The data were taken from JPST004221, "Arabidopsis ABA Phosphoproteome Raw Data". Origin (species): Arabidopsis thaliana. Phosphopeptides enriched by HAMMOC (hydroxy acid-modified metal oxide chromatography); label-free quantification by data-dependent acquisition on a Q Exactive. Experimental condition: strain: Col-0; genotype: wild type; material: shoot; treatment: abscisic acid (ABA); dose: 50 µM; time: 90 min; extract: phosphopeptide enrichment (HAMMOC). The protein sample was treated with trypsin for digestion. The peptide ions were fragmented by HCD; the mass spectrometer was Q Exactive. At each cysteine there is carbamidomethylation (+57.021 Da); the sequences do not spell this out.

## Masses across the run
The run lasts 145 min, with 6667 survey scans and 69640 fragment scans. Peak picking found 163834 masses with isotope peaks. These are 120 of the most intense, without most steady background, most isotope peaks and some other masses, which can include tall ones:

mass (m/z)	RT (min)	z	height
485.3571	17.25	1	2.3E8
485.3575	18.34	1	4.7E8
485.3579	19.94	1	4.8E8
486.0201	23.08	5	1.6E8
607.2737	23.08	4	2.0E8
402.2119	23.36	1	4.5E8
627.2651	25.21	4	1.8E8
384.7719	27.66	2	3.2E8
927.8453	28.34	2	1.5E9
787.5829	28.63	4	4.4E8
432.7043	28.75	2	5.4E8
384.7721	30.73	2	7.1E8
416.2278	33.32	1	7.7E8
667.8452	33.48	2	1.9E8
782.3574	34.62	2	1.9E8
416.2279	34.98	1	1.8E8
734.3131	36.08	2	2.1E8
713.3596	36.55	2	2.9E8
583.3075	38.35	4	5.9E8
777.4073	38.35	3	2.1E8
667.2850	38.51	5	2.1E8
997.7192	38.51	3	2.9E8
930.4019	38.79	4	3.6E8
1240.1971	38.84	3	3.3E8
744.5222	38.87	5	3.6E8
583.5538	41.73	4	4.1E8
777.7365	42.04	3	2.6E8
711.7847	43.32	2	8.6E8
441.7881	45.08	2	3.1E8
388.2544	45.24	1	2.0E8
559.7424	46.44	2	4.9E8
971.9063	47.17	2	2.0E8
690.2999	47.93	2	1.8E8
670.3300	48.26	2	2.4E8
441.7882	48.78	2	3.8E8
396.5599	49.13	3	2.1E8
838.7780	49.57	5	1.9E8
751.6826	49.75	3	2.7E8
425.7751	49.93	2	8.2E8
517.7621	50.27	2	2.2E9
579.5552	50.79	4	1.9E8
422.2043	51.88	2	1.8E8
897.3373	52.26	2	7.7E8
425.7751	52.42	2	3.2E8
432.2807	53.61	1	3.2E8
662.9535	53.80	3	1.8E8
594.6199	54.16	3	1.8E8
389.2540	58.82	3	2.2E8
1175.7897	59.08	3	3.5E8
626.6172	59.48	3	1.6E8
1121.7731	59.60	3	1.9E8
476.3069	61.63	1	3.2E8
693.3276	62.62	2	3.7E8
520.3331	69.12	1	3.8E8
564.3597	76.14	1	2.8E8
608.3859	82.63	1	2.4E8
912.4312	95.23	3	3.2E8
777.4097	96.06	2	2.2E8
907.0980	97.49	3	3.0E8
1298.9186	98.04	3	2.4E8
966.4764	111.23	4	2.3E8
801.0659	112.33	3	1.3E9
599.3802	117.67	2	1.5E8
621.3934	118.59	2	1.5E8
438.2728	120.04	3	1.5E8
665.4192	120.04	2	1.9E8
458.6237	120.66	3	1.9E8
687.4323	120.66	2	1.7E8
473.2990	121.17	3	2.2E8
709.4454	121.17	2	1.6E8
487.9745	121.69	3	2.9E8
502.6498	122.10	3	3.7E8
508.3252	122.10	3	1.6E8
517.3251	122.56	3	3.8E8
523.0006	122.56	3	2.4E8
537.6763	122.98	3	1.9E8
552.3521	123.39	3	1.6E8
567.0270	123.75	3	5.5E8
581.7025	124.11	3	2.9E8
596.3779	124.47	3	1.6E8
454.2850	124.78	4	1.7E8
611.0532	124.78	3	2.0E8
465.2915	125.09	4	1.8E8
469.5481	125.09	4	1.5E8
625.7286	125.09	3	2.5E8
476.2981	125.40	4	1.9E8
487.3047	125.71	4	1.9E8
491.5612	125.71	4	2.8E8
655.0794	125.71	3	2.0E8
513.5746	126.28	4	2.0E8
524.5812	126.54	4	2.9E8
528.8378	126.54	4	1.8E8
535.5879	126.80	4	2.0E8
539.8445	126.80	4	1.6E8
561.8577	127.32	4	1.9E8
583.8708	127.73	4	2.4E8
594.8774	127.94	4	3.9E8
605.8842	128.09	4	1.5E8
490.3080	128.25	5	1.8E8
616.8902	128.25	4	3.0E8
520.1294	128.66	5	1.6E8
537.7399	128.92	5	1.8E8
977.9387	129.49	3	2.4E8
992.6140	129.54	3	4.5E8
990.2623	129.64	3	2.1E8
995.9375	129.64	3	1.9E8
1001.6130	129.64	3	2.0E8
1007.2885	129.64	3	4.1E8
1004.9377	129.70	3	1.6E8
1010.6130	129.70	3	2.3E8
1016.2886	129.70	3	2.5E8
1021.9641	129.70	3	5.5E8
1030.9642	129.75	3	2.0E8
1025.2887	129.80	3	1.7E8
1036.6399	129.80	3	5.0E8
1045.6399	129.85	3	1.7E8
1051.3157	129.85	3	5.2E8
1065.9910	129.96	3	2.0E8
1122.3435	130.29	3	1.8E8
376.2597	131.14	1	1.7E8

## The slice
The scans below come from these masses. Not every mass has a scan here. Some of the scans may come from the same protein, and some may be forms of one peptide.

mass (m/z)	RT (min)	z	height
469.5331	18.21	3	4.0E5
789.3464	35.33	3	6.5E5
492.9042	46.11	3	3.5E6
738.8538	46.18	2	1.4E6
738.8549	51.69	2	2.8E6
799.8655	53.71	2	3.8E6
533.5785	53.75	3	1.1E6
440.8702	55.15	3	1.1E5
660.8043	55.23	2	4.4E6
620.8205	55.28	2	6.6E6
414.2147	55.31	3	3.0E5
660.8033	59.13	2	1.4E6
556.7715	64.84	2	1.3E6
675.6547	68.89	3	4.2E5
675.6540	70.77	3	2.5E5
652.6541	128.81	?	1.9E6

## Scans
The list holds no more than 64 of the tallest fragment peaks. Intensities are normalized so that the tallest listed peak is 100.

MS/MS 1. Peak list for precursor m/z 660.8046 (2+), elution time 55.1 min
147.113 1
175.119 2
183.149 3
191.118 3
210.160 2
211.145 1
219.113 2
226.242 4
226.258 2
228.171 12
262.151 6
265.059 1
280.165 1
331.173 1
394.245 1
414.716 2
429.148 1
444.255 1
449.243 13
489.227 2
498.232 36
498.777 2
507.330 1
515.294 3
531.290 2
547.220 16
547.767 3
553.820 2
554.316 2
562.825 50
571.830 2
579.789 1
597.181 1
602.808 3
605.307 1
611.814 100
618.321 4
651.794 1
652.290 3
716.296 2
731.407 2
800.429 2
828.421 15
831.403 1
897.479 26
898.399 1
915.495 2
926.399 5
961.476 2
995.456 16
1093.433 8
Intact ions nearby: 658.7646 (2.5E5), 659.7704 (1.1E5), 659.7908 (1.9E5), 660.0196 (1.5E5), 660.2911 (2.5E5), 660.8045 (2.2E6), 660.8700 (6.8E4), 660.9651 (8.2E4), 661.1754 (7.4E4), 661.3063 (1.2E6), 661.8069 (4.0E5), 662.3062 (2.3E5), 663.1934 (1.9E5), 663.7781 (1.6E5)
Fragment assignments:
mz,ion
175.119,y1
210.160,b2-H2O
211.145,b2-NH3
228.171,b2
262.151,y2
265.059,internal-PS[Phospho]
331.173,y3-H3PO4
394.245,b4-H3PO4
429.148,y3
444.255,y4-H3PO4
498.232,y9-H3PO4 2+
507.330,b5-H3PO4
531.290,y5-H3PO4
547.220,y9 2+
547.767,y10-H3PO4 2+
605.307,b5
611.814,precursor-H3PO4 2+
618.321,y6-H3PO4
651.794,precursor-H2O 2+
652.290,precursor-NH3 2+
716.296,y6
731.407,y7-H3PO4
898.399,y8-H3PO4
961.476,b9-H3PO4
995.456,y9-H3PO4
1093.433,y9
Potential peptides:
1. KVPS[Phospho]LSSLS[Phospho]SR (98%)
Source protein: ABC transporter G family member 12 (ABCG12, Q9C8K2)

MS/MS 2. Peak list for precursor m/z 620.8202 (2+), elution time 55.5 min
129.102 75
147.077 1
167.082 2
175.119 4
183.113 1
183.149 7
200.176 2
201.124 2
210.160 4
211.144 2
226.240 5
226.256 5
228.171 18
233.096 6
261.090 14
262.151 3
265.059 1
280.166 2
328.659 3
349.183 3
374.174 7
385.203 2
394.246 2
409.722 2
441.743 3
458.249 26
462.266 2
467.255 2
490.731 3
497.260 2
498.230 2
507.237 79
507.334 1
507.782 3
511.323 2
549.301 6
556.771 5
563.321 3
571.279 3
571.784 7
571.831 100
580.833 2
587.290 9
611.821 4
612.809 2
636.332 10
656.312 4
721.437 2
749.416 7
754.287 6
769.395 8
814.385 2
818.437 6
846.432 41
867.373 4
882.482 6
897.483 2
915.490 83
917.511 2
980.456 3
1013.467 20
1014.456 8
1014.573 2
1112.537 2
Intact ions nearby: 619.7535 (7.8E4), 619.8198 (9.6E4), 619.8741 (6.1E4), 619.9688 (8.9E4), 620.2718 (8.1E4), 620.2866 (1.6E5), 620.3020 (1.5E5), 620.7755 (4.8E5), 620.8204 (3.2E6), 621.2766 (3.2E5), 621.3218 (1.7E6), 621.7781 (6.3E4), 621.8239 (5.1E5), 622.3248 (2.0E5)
Compared with scan 1, this peptide measures about 79.97 Da lighter. The peaks in common include scan 1's b2, y1 and y2. Shifted by that mass, divided by the ion's charge: that scan's y3 to 349.183, y6 to 636.332, y9 to 1013.467, y9 2+ to 507.237.
Fragment assignments:
mz,ion
175.119,y1
183.113,internal-LS-H2O
200.176,a2
201.124,internal-LS
210.160,b2-H2O
211.144,b2-NH3
228.171,b2
262.151,y2
265.059,internal-PS[Phospho]
349.183,y3
394.246,b4-H3PO4
409.722,y8-H3PO4 2+
458.249,y9-H3PO4 2+
462.266,y4
498.230,y9-H2O 2+
507.237,y9 2+
507.334,b5-H3PO4
507.782,y10-H3PO4 2+
549.301,y5
556.771,y10 2+
571.831,precursor-H3PO4 2+
587.290,b5-H2O
636.332,y6
749.416,y7
818.437,y8-H3PO4
915.490,y9-H3PO4
1013.467,y9
1112.537,y10
Potential peptides:
1. KVPS[Phospho]LSSLSSR (99%)
Source protein: ABC transporter G family member 12 (ABCG12, Q9C8K2)

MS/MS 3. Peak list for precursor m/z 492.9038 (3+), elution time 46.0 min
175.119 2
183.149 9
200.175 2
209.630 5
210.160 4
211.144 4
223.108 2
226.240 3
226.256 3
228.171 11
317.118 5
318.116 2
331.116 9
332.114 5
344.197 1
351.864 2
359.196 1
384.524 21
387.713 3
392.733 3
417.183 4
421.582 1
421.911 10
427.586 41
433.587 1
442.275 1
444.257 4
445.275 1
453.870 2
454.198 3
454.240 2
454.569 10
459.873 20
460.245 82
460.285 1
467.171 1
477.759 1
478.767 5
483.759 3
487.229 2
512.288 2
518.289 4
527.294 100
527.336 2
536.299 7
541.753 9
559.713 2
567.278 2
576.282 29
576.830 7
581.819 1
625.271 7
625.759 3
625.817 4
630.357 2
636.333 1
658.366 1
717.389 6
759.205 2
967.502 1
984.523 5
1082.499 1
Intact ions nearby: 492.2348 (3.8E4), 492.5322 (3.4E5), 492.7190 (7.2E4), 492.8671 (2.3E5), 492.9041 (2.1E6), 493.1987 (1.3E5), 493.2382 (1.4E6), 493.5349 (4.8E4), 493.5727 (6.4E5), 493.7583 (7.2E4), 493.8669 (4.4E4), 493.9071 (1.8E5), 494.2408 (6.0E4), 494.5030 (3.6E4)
Fragment assignments:
mz,ion
175.119,y1
200.175,a2
209.630,y3 2+
210.160,b2-H2O
211.144,b2-NH3
228.171,b2
344.197,y6-H3PO4 2+
387.713,y7-H3PO4 2+
417.183,y10 3+
444.257,y8-H3PO4 2+
460.245,precursor-H3PO4 3+
487.229,precursor-NH3 3+
576.282,y10-H3PO4 2+
625.271,y10 2+
625.817,y11-H3PO4 2+
Potential peptides:
1. KVPS[Phospho]LSSLS[Phospho]SRR (45%)
2. KVPS[Phospho]LSS[Phospho]LSSRR (35%)
3. KVPS[Phospho]LSSLSS[Phospho]RR (15%)
The doubt is over which residue is modified.
Source protein: ABC transporter G family member 12 (ABCG12, Q9C8K2)

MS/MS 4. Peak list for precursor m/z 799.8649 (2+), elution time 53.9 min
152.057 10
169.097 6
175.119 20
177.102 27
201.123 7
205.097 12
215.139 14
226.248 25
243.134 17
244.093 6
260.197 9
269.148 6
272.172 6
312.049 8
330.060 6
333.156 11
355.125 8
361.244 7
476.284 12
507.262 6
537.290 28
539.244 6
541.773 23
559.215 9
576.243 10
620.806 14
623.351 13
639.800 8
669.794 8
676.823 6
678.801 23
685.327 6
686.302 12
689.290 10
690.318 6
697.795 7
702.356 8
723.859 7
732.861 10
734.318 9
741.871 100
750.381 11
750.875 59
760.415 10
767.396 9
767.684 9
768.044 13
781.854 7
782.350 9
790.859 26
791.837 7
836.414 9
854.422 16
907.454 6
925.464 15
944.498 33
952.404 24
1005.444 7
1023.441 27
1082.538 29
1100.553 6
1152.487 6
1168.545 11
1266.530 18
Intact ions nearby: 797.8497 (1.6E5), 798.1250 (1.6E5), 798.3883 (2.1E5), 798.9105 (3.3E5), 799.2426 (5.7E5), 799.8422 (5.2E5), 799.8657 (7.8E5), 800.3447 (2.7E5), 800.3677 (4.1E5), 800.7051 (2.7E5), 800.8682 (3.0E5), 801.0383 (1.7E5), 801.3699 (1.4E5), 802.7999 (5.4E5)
Fragment assignments:
mz,ion
175.119,y1
215.139,a2
243.134,b2
476.284,y4
507.262,y9-H3PO4 2+
623.351,y5
669.794,y12-H2O 2+
678.801,y12 2+
734.318,y13-H2O 2+
750.875,precursor-H3PO4 2+
760.415,y6
790.859,precursor-H2O 2+
944.498,y8
1100.553,y10-H3PO4
Potential peptides:
1. LEGTSS[Phospho]PSHFTSLR (95%)
Source protein: Autophagy-related protein 18b (ATG18B, Q8H1Q8)

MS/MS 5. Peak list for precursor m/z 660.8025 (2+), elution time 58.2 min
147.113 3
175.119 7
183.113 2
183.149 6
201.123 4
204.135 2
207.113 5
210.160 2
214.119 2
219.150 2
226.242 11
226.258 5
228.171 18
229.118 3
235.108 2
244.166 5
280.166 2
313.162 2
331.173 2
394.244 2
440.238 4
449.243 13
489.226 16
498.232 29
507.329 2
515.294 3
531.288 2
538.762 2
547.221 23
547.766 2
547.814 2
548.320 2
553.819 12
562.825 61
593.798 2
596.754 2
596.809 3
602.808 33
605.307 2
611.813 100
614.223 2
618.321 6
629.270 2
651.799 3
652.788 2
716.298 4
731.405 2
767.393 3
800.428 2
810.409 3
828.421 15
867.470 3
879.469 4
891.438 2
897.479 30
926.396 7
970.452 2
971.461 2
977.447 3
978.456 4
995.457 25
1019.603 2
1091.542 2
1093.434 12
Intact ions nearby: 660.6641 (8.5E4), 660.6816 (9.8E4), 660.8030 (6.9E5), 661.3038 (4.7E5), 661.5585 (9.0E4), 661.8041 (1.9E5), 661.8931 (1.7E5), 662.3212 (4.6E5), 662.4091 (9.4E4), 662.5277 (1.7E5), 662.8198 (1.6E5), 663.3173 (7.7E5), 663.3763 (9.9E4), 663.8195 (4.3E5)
The same precursor as scan 1, but 3 min later. A modification may sit on another residue here, which would move the fragments between the two sites. The peaks in common include that scan's b2, b5, y1, y6, y9 and y9 2+.
Fragment assignments:
mz,ion
175.119,y1
183.113,internal-LS-H2O
201.123,internal-LS
210.160,b2-H2O
228.171,b2
331.173,y3-H3PO4
394.244,b4-H3PO4
498.232,y9-H3PO4 2+
507.329,b5-H3PO4
531.288,y5-H3PO4
547.221,y9 2+
547.766,y10-H3PO4 2+
596.754,y10 2+
605.307,b5
611.813,precursor-H3PO4 2+
618.321,y6-H3PO4
629.270,y5
651.799,precursor-H2O 2+
716.298,y6
731.405,y7-H3PO4
995.457,y9-H3PO4
1093.434,y9
Potential peptides:
1. KVPS[Phospho]LSSLSS[Phospho]R (50%)
2. KVPS[Phospho]LSSLS[Phospho]SR (40%)
3. KVPS[Phospho]LSS[Phospho]LSSR (5%)
The doubt is over which residue is modified.
Source protein: ABC transporter G family member 12 (ABCG12, Q9C8K2)

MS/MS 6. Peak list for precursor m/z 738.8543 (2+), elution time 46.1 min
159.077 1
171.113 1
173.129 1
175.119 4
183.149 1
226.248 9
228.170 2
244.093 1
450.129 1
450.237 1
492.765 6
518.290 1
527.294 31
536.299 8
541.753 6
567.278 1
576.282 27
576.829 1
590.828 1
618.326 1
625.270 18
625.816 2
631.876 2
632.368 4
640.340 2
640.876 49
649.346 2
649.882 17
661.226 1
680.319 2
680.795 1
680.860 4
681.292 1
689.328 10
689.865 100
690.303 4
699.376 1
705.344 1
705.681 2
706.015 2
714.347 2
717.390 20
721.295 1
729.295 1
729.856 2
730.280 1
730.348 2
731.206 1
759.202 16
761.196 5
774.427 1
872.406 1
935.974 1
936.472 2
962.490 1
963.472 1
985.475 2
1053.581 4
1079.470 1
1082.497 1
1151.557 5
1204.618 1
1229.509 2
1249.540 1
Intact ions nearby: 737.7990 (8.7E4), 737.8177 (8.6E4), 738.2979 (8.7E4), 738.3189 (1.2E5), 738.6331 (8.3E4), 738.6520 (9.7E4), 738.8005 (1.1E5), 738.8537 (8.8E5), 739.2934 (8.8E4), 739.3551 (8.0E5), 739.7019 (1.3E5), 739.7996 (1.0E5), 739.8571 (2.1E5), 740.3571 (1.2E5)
Fragment assignments:
mz,ion
175.119,y1
228.170,b2
576.282,y10-H3PO4 2+
625.270,y10 2+
625.816,y11-H3PO4 2+
680.319,y5-H2O
689.865,precursor-H3PO4 2+
729.856,precursor-H2O 2+
730.348,precursor-NH3 2+
774.427,y7-H3PO4
872.406,y7
985.475,y8
1151.557,y10-H3PO4
1204.618,b11-H3PO4
1249.540,y10
Potential peptides:
1. KVPS[Phospho]LSSLSS[Phospho]RR (35%)
2. KVPS[Phospho]LSSLS[Phospho]SRR (35%)
3. KVPS[Phospho]LSS[Phospho]LSSRR (10%)
4. KVPS[Phospho]LS[Phospho]SLSSRR (5%)
5. other (15%)
The doubt is over which residue is modified.
Source protein: ABC transporter G family member 12 (ABCG12, Q9C8K2)

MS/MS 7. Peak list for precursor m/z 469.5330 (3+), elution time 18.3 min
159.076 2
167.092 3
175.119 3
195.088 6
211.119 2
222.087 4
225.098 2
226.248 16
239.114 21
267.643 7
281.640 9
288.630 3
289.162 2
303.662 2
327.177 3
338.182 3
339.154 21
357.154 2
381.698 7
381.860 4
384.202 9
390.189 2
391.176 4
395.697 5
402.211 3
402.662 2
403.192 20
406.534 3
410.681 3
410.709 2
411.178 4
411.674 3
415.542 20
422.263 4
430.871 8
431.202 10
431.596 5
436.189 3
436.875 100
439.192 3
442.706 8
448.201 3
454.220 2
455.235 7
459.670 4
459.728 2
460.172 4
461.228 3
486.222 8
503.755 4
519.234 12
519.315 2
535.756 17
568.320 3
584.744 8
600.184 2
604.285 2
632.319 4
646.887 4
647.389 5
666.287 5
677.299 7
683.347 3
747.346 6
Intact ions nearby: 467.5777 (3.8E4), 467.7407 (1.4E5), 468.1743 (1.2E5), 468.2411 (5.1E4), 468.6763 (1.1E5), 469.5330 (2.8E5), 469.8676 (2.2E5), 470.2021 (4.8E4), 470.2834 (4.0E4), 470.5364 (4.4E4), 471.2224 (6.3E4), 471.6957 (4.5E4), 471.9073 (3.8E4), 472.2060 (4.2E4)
Fragment assignments:
mz,ion
175.119,y1
211.119,a2
225.098,internal-SH
239.114,b2
281.640,b5 2+
338.182,b3
339.154,b6 2+
391.176,y3-H3PO4
395.697,b7 2+
436.875,precursor-H3PO4 3+
439.192,internal-VSHD
442.706,y7-H3PO4 2+
448.201,precursor-CH4SO 3+
459.728,b8 2+
461.228,internal-HVSH
486.222,y8-H3PO4 2+
519.234,y4-H3PO4
535.756,y9-H3PO4 2+
584.744,y9 2+
600.184,y4-NH3
604.285,y10-H3PO4 2+
632.319,y5-H3PO4
677.299,b6
747.346,y6-H3PO4
Potential peptides:
1. THVSHDIQM[Oxidation]S[Phospho]R (99%)
Source protein: Receptor-like protein 4 (RLP4, F4HWL3)

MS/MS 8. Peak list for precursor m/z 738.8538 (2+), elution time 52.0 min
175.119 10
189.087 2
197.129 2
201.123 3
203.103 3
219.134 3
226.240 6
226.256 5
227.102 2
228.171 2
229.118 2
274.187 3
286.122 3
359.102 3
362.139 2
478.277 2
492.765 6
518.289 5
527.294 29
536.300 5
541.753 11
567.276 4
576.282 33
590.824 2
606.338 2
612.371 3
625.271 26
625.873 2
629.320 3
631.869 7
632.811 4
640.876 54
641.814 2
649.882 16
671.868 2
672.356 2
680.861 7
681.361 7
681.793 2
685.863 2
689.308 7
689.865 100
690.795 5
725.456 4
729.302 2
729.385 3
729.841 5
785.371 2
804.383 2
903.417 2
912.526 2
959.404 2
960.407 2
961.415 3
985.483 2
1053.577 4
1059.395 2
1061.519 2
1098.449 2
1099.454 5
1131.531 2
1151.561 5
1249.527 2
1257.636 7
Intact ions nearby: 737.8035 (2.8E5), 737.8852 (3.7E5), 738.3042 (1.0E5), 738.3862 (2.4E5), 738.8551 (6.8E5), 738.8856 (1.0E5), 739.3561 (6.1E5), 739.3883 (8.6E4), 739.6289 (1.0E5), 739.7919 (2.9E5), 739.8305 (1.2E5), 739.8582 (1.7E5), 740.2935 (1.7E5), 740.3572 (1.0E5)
Fragment assignments:
mz,ion
175.119,y1
197.129,internal-VP
201.123,internal-LS
228.171,b2
576.282,y10-H3PO4 2+
625.271,y10 2+
689.865,precursor-H3PO4 2+
729.841,precursor-H2O 2+
785.371,y6
985.483,y8
1151.561,y10-H3PO4
1249.527,y10
Potential peptides:
1. KVPS[Phospho]LSSLS[Phospho]SRR (20%)
2. KVPS[Phospho]LSSLSS[Phospho]RR (20%)
3. KVPSLSS[Phospho]LS[Phospho]SRR (10%)
4. KVPSLSS[Phospho]LSS[Phospho]RR (10%)
5. other (40%)
The doubt is over which residue is modified.
Source protein: ABC transporter G family member 12 (ABCG12, Q9C8K2), if the peptide is right

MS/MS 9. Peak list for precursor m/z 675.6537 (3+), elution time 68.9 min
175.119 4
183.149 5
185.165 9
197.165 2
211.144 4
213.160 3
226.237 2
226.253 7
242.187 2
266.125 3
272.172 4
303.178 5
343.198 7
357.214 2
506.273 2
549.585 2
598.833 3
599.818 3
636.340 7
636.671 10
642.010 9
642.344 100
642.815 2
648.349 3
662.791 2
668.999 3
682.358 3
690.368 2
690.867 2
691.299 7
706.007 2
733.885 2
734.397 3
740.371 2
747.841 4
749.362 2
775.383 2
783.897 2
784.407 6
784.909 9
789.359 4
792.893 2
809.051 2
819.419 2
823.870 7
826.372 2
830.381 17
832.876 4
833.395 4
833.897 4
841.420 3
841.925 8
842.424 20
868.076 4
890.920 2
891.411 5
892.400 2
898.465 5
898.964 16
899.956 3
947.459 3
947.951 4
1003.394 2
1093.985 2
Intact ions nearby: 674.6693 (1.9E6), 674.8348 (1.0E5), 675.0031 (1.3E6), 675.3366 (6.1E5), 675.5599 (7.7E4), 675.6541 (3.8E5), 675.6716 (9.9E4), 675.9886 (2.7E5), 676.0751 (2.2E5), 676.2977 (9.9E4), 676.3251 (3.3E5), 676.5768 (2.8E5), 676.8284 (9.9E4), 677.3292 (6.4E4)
Fragment assignments:
mz,ion
266.125,b2
343.198,y3
662.791,b11 2+
691.299,b12 2+
747.841,b13 2+
789.359,b14-H2O 2+
792.893,b15-H3PO4 2+
832.876,b15-H2O 2+
841.420,b16-H3PO4 2+
Potential peptides:
1. HQPLHSLSS[Phospho]QEGLTSPIN (45%)
2. HQPLHSLS[Phospho]SQEGLTSPIN (35%)
3. HQPLHS[Phospho]LSSQEGLTSPIN (10%)
The doubt is over which residue is modified.
Source protein: ABC transporter G family member 12 (ABCG12, Q9C8K2)

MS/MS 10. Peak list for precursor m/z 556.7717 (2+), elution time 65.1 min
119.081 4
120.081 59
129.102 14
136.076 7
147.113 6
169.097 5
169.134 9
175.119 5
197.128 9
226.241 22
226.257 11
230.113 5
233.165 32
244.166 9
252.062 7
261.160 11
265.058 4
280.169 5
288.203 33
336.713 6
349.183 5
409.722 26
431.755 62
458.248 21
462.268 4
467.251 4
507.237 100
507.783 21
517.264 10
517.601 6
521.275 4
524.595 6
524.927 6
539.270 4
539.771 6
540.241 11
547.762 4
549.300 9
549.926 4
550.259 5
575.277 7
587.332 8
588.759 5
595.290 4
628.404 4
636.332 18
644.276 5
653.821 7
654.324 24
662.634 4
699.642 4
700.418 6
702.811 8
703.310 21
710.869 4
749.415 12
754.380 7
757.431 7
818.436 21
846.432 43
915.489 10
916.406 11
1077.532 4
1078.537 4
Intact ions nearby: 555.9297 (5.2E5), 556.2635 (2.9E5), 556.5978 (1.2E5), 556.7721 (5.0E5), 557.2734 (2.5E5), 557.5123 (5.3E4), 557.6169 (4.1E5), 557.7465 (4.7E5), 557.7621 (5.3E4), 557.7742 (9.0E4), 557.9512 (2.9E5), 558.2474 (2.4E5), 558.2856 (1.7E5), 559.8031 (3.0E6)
Compared with scan 2, the neutral mass is about 128.10 Da lighter. The peaks in common include that scan's y1, y3, y4, y5, y6, y7 and y9 2+.
Fragment assignments:
mz,ion
169.134,a2
175.119,y1
197.128,b2
349.183,y3
409.722,y8-H3PO4 2+
458.248,y9-H3PO4 2+
462.268,y4
507.237,y9 2+
507.783,precursor-H3PO4 2+
547.762,precursor-H2O 2+
549.300,y5
636.332,y6
749.415,y7
818.436,y8-H3PO4
915.489,y9-H3PO4
916.406,y8
Potential peptides:
1. VPS[Phospho]LSSLSSR (99%)
Source protein: ABC transporter G family member 12 (ABCG12, Q9C8K2)

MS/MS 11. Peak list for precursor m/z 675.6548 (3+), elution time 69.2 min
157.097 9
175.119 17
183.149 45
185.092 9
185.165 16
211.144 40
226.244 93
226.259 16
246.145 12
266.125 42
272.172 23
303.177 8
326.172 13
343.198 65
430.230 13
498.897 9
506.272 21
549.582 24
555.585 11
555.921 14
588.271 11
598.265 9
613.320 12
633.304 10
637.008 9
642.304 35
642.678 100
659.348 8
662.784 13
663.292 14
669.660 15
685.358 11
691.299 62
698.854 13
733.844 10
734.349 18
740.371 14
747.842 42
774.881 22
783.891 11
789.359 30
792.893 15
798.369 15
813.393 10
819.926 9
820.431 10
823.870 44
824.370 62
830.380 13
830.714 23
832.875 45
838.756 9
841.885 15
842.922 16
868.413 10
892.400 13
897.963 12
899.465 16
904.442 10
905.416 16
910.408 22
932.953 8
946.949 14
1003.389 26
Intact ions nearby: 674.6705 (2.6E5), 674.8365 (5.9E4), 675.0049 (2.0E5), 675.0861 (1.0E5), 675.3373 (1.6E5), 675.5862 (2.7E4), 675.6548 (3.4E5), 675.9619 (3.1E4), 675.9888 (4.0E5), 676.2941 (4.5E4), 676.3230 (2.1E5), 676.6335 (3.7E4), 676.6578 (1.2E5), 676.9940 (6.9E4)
Fragment assignments:
mz,ion
246.145,y2
266.125,b2
326.172,y3-NH3
343.198,y3
430.230,y4
598.265,b10 2+
613.320,b5
642.304,b12-H3PO4 2+
662.784,b11 2+
663.292,b11 2+ isotope
691.299,b12 2+
698.854,b13-H3PO4 2+
747.842,b13 2+
789.359,b14-H2O 2+
792.893,b15-H3PO4 2+
798.369,b14 2+
813.393,y8-NH3
832.875,b15-H2O 2+
841.885,b15 2+
897.963,b17-H3PO4 2+
946.949,b17 2+
Potential peptides:
1. HQPLHSLS[Phospho]SQEGLTSPIN (40%)
2. HQPLHS[Phospho]LSSQEGLTSPIN (40%)
3. HQPLHSLSS[Phospho]QEGLTSPIN (15%)
The doubt is over which residue is modified.
Source protein: ABC transporter G family member 12 (ABCG12, Q9C8K2)

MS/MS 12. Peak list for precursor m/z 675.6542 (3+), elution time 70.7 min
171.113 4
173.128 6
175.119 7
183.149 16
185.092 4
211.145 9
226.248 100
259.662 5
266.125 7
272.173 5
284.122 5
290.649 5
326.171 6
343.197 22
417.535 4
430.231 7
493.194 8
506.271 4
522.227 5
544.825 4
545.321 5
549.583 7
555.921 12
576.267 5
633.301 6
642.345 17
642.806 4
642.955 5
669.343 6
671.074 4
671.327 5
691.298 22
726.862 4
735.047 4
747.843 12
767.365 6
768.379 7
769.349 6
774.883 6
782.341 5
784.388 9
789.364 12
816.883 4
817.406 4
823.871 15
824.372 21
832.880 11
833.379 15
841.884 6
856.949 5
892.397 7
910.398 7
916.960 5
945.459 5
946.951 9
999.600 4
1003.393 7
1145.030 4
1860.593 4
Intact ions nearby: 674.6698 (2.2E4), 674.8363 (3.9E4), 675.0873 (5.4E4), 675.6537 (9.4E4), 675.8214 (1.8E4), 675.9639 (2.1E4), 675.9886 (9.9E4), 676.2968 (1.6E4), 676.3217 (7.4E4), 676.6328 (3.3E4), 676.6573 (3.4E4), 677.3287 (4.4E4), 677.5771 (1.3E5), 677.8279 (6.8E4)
Fragment assignments:
mz,ion
266.125,b2
326.171,y3-NH3
343.197,y3
430.231,y4
691.298,b12 2+
747.843,b13 2+
789.364,b14-H2O 2+
832.880,b15-H2O 2+
833.379,b15-NH3 2+
841.884,b15 2+
946.951,b17 2+
Potential peptides:
1. HQPLHSLSS[Phospho]QEGLTSPIN (40%)
2. HQPLHSLS[Phospho]SQEGLTSPIN (35%)
3. HQPLHS[Phospho]LSSQEGLTSPIN (15%)
The doubt is over which residue is modified.
Source protein: ABC transporter G family member 12 (ABCG12, Q9C8K2)

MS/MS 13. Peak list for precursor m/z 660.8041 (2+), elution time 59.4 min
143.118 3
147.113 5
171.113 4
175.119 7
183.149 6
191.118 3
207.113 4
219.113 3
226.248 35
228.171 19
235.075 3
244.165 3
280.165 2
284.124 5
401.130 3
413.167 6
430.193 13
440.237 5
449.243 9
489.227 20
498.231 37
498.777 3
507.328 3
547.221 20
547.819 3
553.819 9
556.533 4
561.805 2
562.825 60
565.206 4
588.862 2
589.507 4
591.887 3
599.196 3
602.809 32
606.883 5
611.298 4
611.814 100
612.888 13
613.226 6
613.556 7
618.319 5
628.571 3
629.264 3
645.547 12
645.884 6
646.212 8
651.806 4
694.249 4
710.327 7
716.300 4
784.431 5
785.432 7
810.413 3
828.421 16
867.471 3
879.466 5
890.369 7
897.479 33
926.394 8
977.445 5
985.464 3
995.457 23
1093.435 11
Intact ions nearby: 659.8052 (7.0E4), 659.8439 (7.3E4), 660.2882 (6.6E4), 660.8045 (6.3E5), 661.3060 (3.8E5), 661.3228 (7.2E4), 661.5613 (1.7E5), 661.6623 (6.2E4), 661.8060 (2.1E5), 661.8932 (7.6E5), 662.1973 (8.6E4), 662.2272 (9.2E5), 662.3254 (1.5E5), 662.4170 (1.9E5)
Fragment assignments:
mz,ion
175.119,y1
228.171,b2
498.231,y9-H3PO4 2+
507.328,b5-H3PO4
547.221,y9 2+
611.814,precursor-H3PO4 2+
618.319,y6-H3PO4
629.264,y5
716.300,y6
995.457,y9-H3PO4
1093.435,y9
Potential peptides:
1. KVPS[Phospho]LSSLSS[Phospho]R (40%)
2. KVPS[Phospho]LSSLS[Phospho]SR (25%)
3. KVPS[Phospho]LSS[Phospho]LSSR (20%)
4. other (15%)
The doubt is over which residue is modified.
Source protein: ABC transporter G family member 12 (ABCG12, Q9C8K2)

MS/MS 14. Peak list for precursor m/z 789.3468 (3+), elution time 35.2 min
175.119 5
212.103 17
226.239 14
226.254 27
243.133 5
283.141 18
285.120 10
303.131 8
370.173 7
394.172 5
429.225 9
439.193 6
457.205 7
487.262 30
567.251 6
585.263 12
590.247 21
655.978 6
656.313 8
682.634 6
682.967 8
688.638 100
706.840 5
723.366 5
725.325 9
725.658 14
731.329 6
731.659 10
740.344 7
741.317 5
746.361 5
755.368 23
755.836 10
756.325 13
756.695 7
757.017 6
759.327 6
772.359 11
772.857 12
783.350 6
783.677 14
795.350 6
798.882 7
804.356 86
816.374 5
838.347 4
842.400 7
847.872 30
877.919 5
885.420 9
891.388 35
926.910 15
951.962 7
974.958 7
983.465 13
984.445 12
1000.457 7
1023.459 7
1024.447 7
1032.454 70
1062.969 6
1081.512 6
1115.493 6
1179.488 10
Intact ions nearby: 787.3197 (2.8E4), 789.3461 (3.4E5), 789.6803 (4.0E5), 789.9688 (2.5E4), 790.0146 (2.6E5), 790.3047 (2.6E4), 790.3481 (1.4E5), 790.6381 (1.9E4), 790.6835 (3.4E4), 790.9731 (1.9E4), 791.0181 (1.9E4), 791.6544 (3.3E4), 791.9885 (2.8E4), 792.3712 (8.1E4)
Fragment assignments: nothing assigned
Potential peptides: no reliable match

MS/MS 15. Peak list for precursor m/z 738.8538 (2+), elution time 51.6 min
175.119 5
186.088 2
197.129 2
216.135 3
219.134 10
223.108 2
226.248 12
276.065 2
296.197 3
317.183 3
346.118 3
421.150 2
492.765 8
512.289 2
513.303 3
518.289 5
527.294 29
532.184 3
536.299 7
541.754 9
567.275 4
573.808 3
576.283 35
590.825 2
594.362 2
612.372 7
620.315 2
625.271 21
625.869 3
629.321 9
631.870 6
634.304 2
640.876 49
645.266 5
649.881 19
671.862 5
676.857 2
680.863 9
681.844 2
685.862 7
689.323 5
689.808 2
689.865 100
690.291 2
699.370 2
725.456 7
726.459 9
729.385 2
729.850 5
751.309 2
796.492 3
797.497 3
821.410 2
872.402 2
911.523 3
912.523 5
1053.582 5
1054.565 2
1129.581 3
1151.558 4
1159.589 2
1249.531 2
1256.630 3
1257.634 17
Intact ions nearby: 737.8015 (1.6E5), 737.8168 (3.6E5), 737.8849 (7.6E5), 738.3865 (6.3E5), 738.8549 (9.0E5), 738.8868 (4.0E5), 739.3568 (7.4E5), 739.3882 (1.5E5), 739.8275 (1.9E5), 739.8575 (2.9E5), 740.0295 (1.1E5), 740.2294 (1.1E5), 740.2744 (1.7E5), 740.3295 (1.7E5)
Fragment assignments:
mz,ion
175.119,y1
576.283,y10-H3PO4 2+
594.362,b6-H2O
612.372,b6
625.271,y10 2+
689.865,precursor-H3PO4 2+
729.850,precursor-H2O 2+
1151.558,y10-H3PO4
1249.531,y10
Potential peptides:
1. KVPSLSS[Phospho]LS[Phospho]SRR (25%)
2. KVPSLSS[Phospho]LSS[Phospho]RR (25%)
3. KVPSLSSLS[Phospho]S[Phospho]RR (15%)
4. KVPS[Phospho]LSSLS[Phospho]SRR (5%)
5. other (30%)
The doubt is over which residue is modified.
Source protein: ABC transporter G family member 12 (ABCG12, Q9C8K2), if the peptide is right
Looks chimeric with: TSKPVVIADCGQIS/2 at m/z 737.88, with y2 219.134, b3 317.183, b5 513.303, b7 725.456, b8 796.492, b9 911.523, b12 1256.630

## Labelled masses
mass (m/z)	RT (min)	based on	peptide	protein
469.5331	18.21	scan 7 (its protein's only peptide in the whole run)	THVSHDIQM[Oxidation]S[Phospho]R	RLP4 (rests on one peptide)
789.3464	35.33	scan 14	unassigned	-
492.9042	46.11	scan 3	KVPS[Phospho]LSSLS[Phospho]SRR (site uncertain)	ABCG12
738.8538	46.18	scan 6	KVPS[Phospho]LSSLSS[Phospho]RR (site uncertain)	ABCG12
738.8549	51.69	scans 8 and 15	KVPSLSS[Phospho]LS[Phospho]SRR (only a guess)	ABCG12, if the peptide is right
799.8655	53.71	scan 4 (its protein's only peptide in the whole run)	LEGTSS[Phospho]PSHFTSLR	ATG18B (rests on one peptide)
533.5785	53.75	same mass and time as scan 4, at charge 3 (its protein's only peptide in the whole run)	LEGTSS[Phospho]PSHFTSLR	ATG18B (rests on one peptide)
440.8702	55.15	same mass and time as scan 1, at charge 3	KVPS[Phospho]LSSLS[Phospho]SR	ABCG12
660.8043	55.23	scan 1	KVPS[Phospho]LSSLS[Phospho]SR	ABCG12
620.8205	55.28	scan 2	KVPS[Phospho]LSSLSSR	ABCG12
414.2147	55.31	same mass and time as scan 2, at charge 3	KVPS[Phospho]LSSLSSR	ABCG12
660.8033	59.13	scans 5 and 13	KVPS[Phospho]LSSLSS[Phospho]R (site uncertain)	ABCG12
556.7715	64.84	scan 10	VPS[Phospho]LSSLSSR	ABCG12
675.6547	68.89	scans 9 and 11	HQPLHSLSS[Phospho]QEGLTSPIN (site uncertain)	ABCG12
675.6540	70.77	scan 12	HQPLHSLSS[Phospho]QEGLTSPIN (site uncertain)	ABCG12
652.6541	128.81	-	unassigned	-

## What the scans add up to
- Scans 1, 2, 3, 5, 6, 9, 10, 11, 12 and 13: 4 peptides of ABC transporter G family member 12 (ABCG12, Q9C8K2). These scans cover residues 658-687 of its 687 residues. Scans 8 and 15 may belong here too.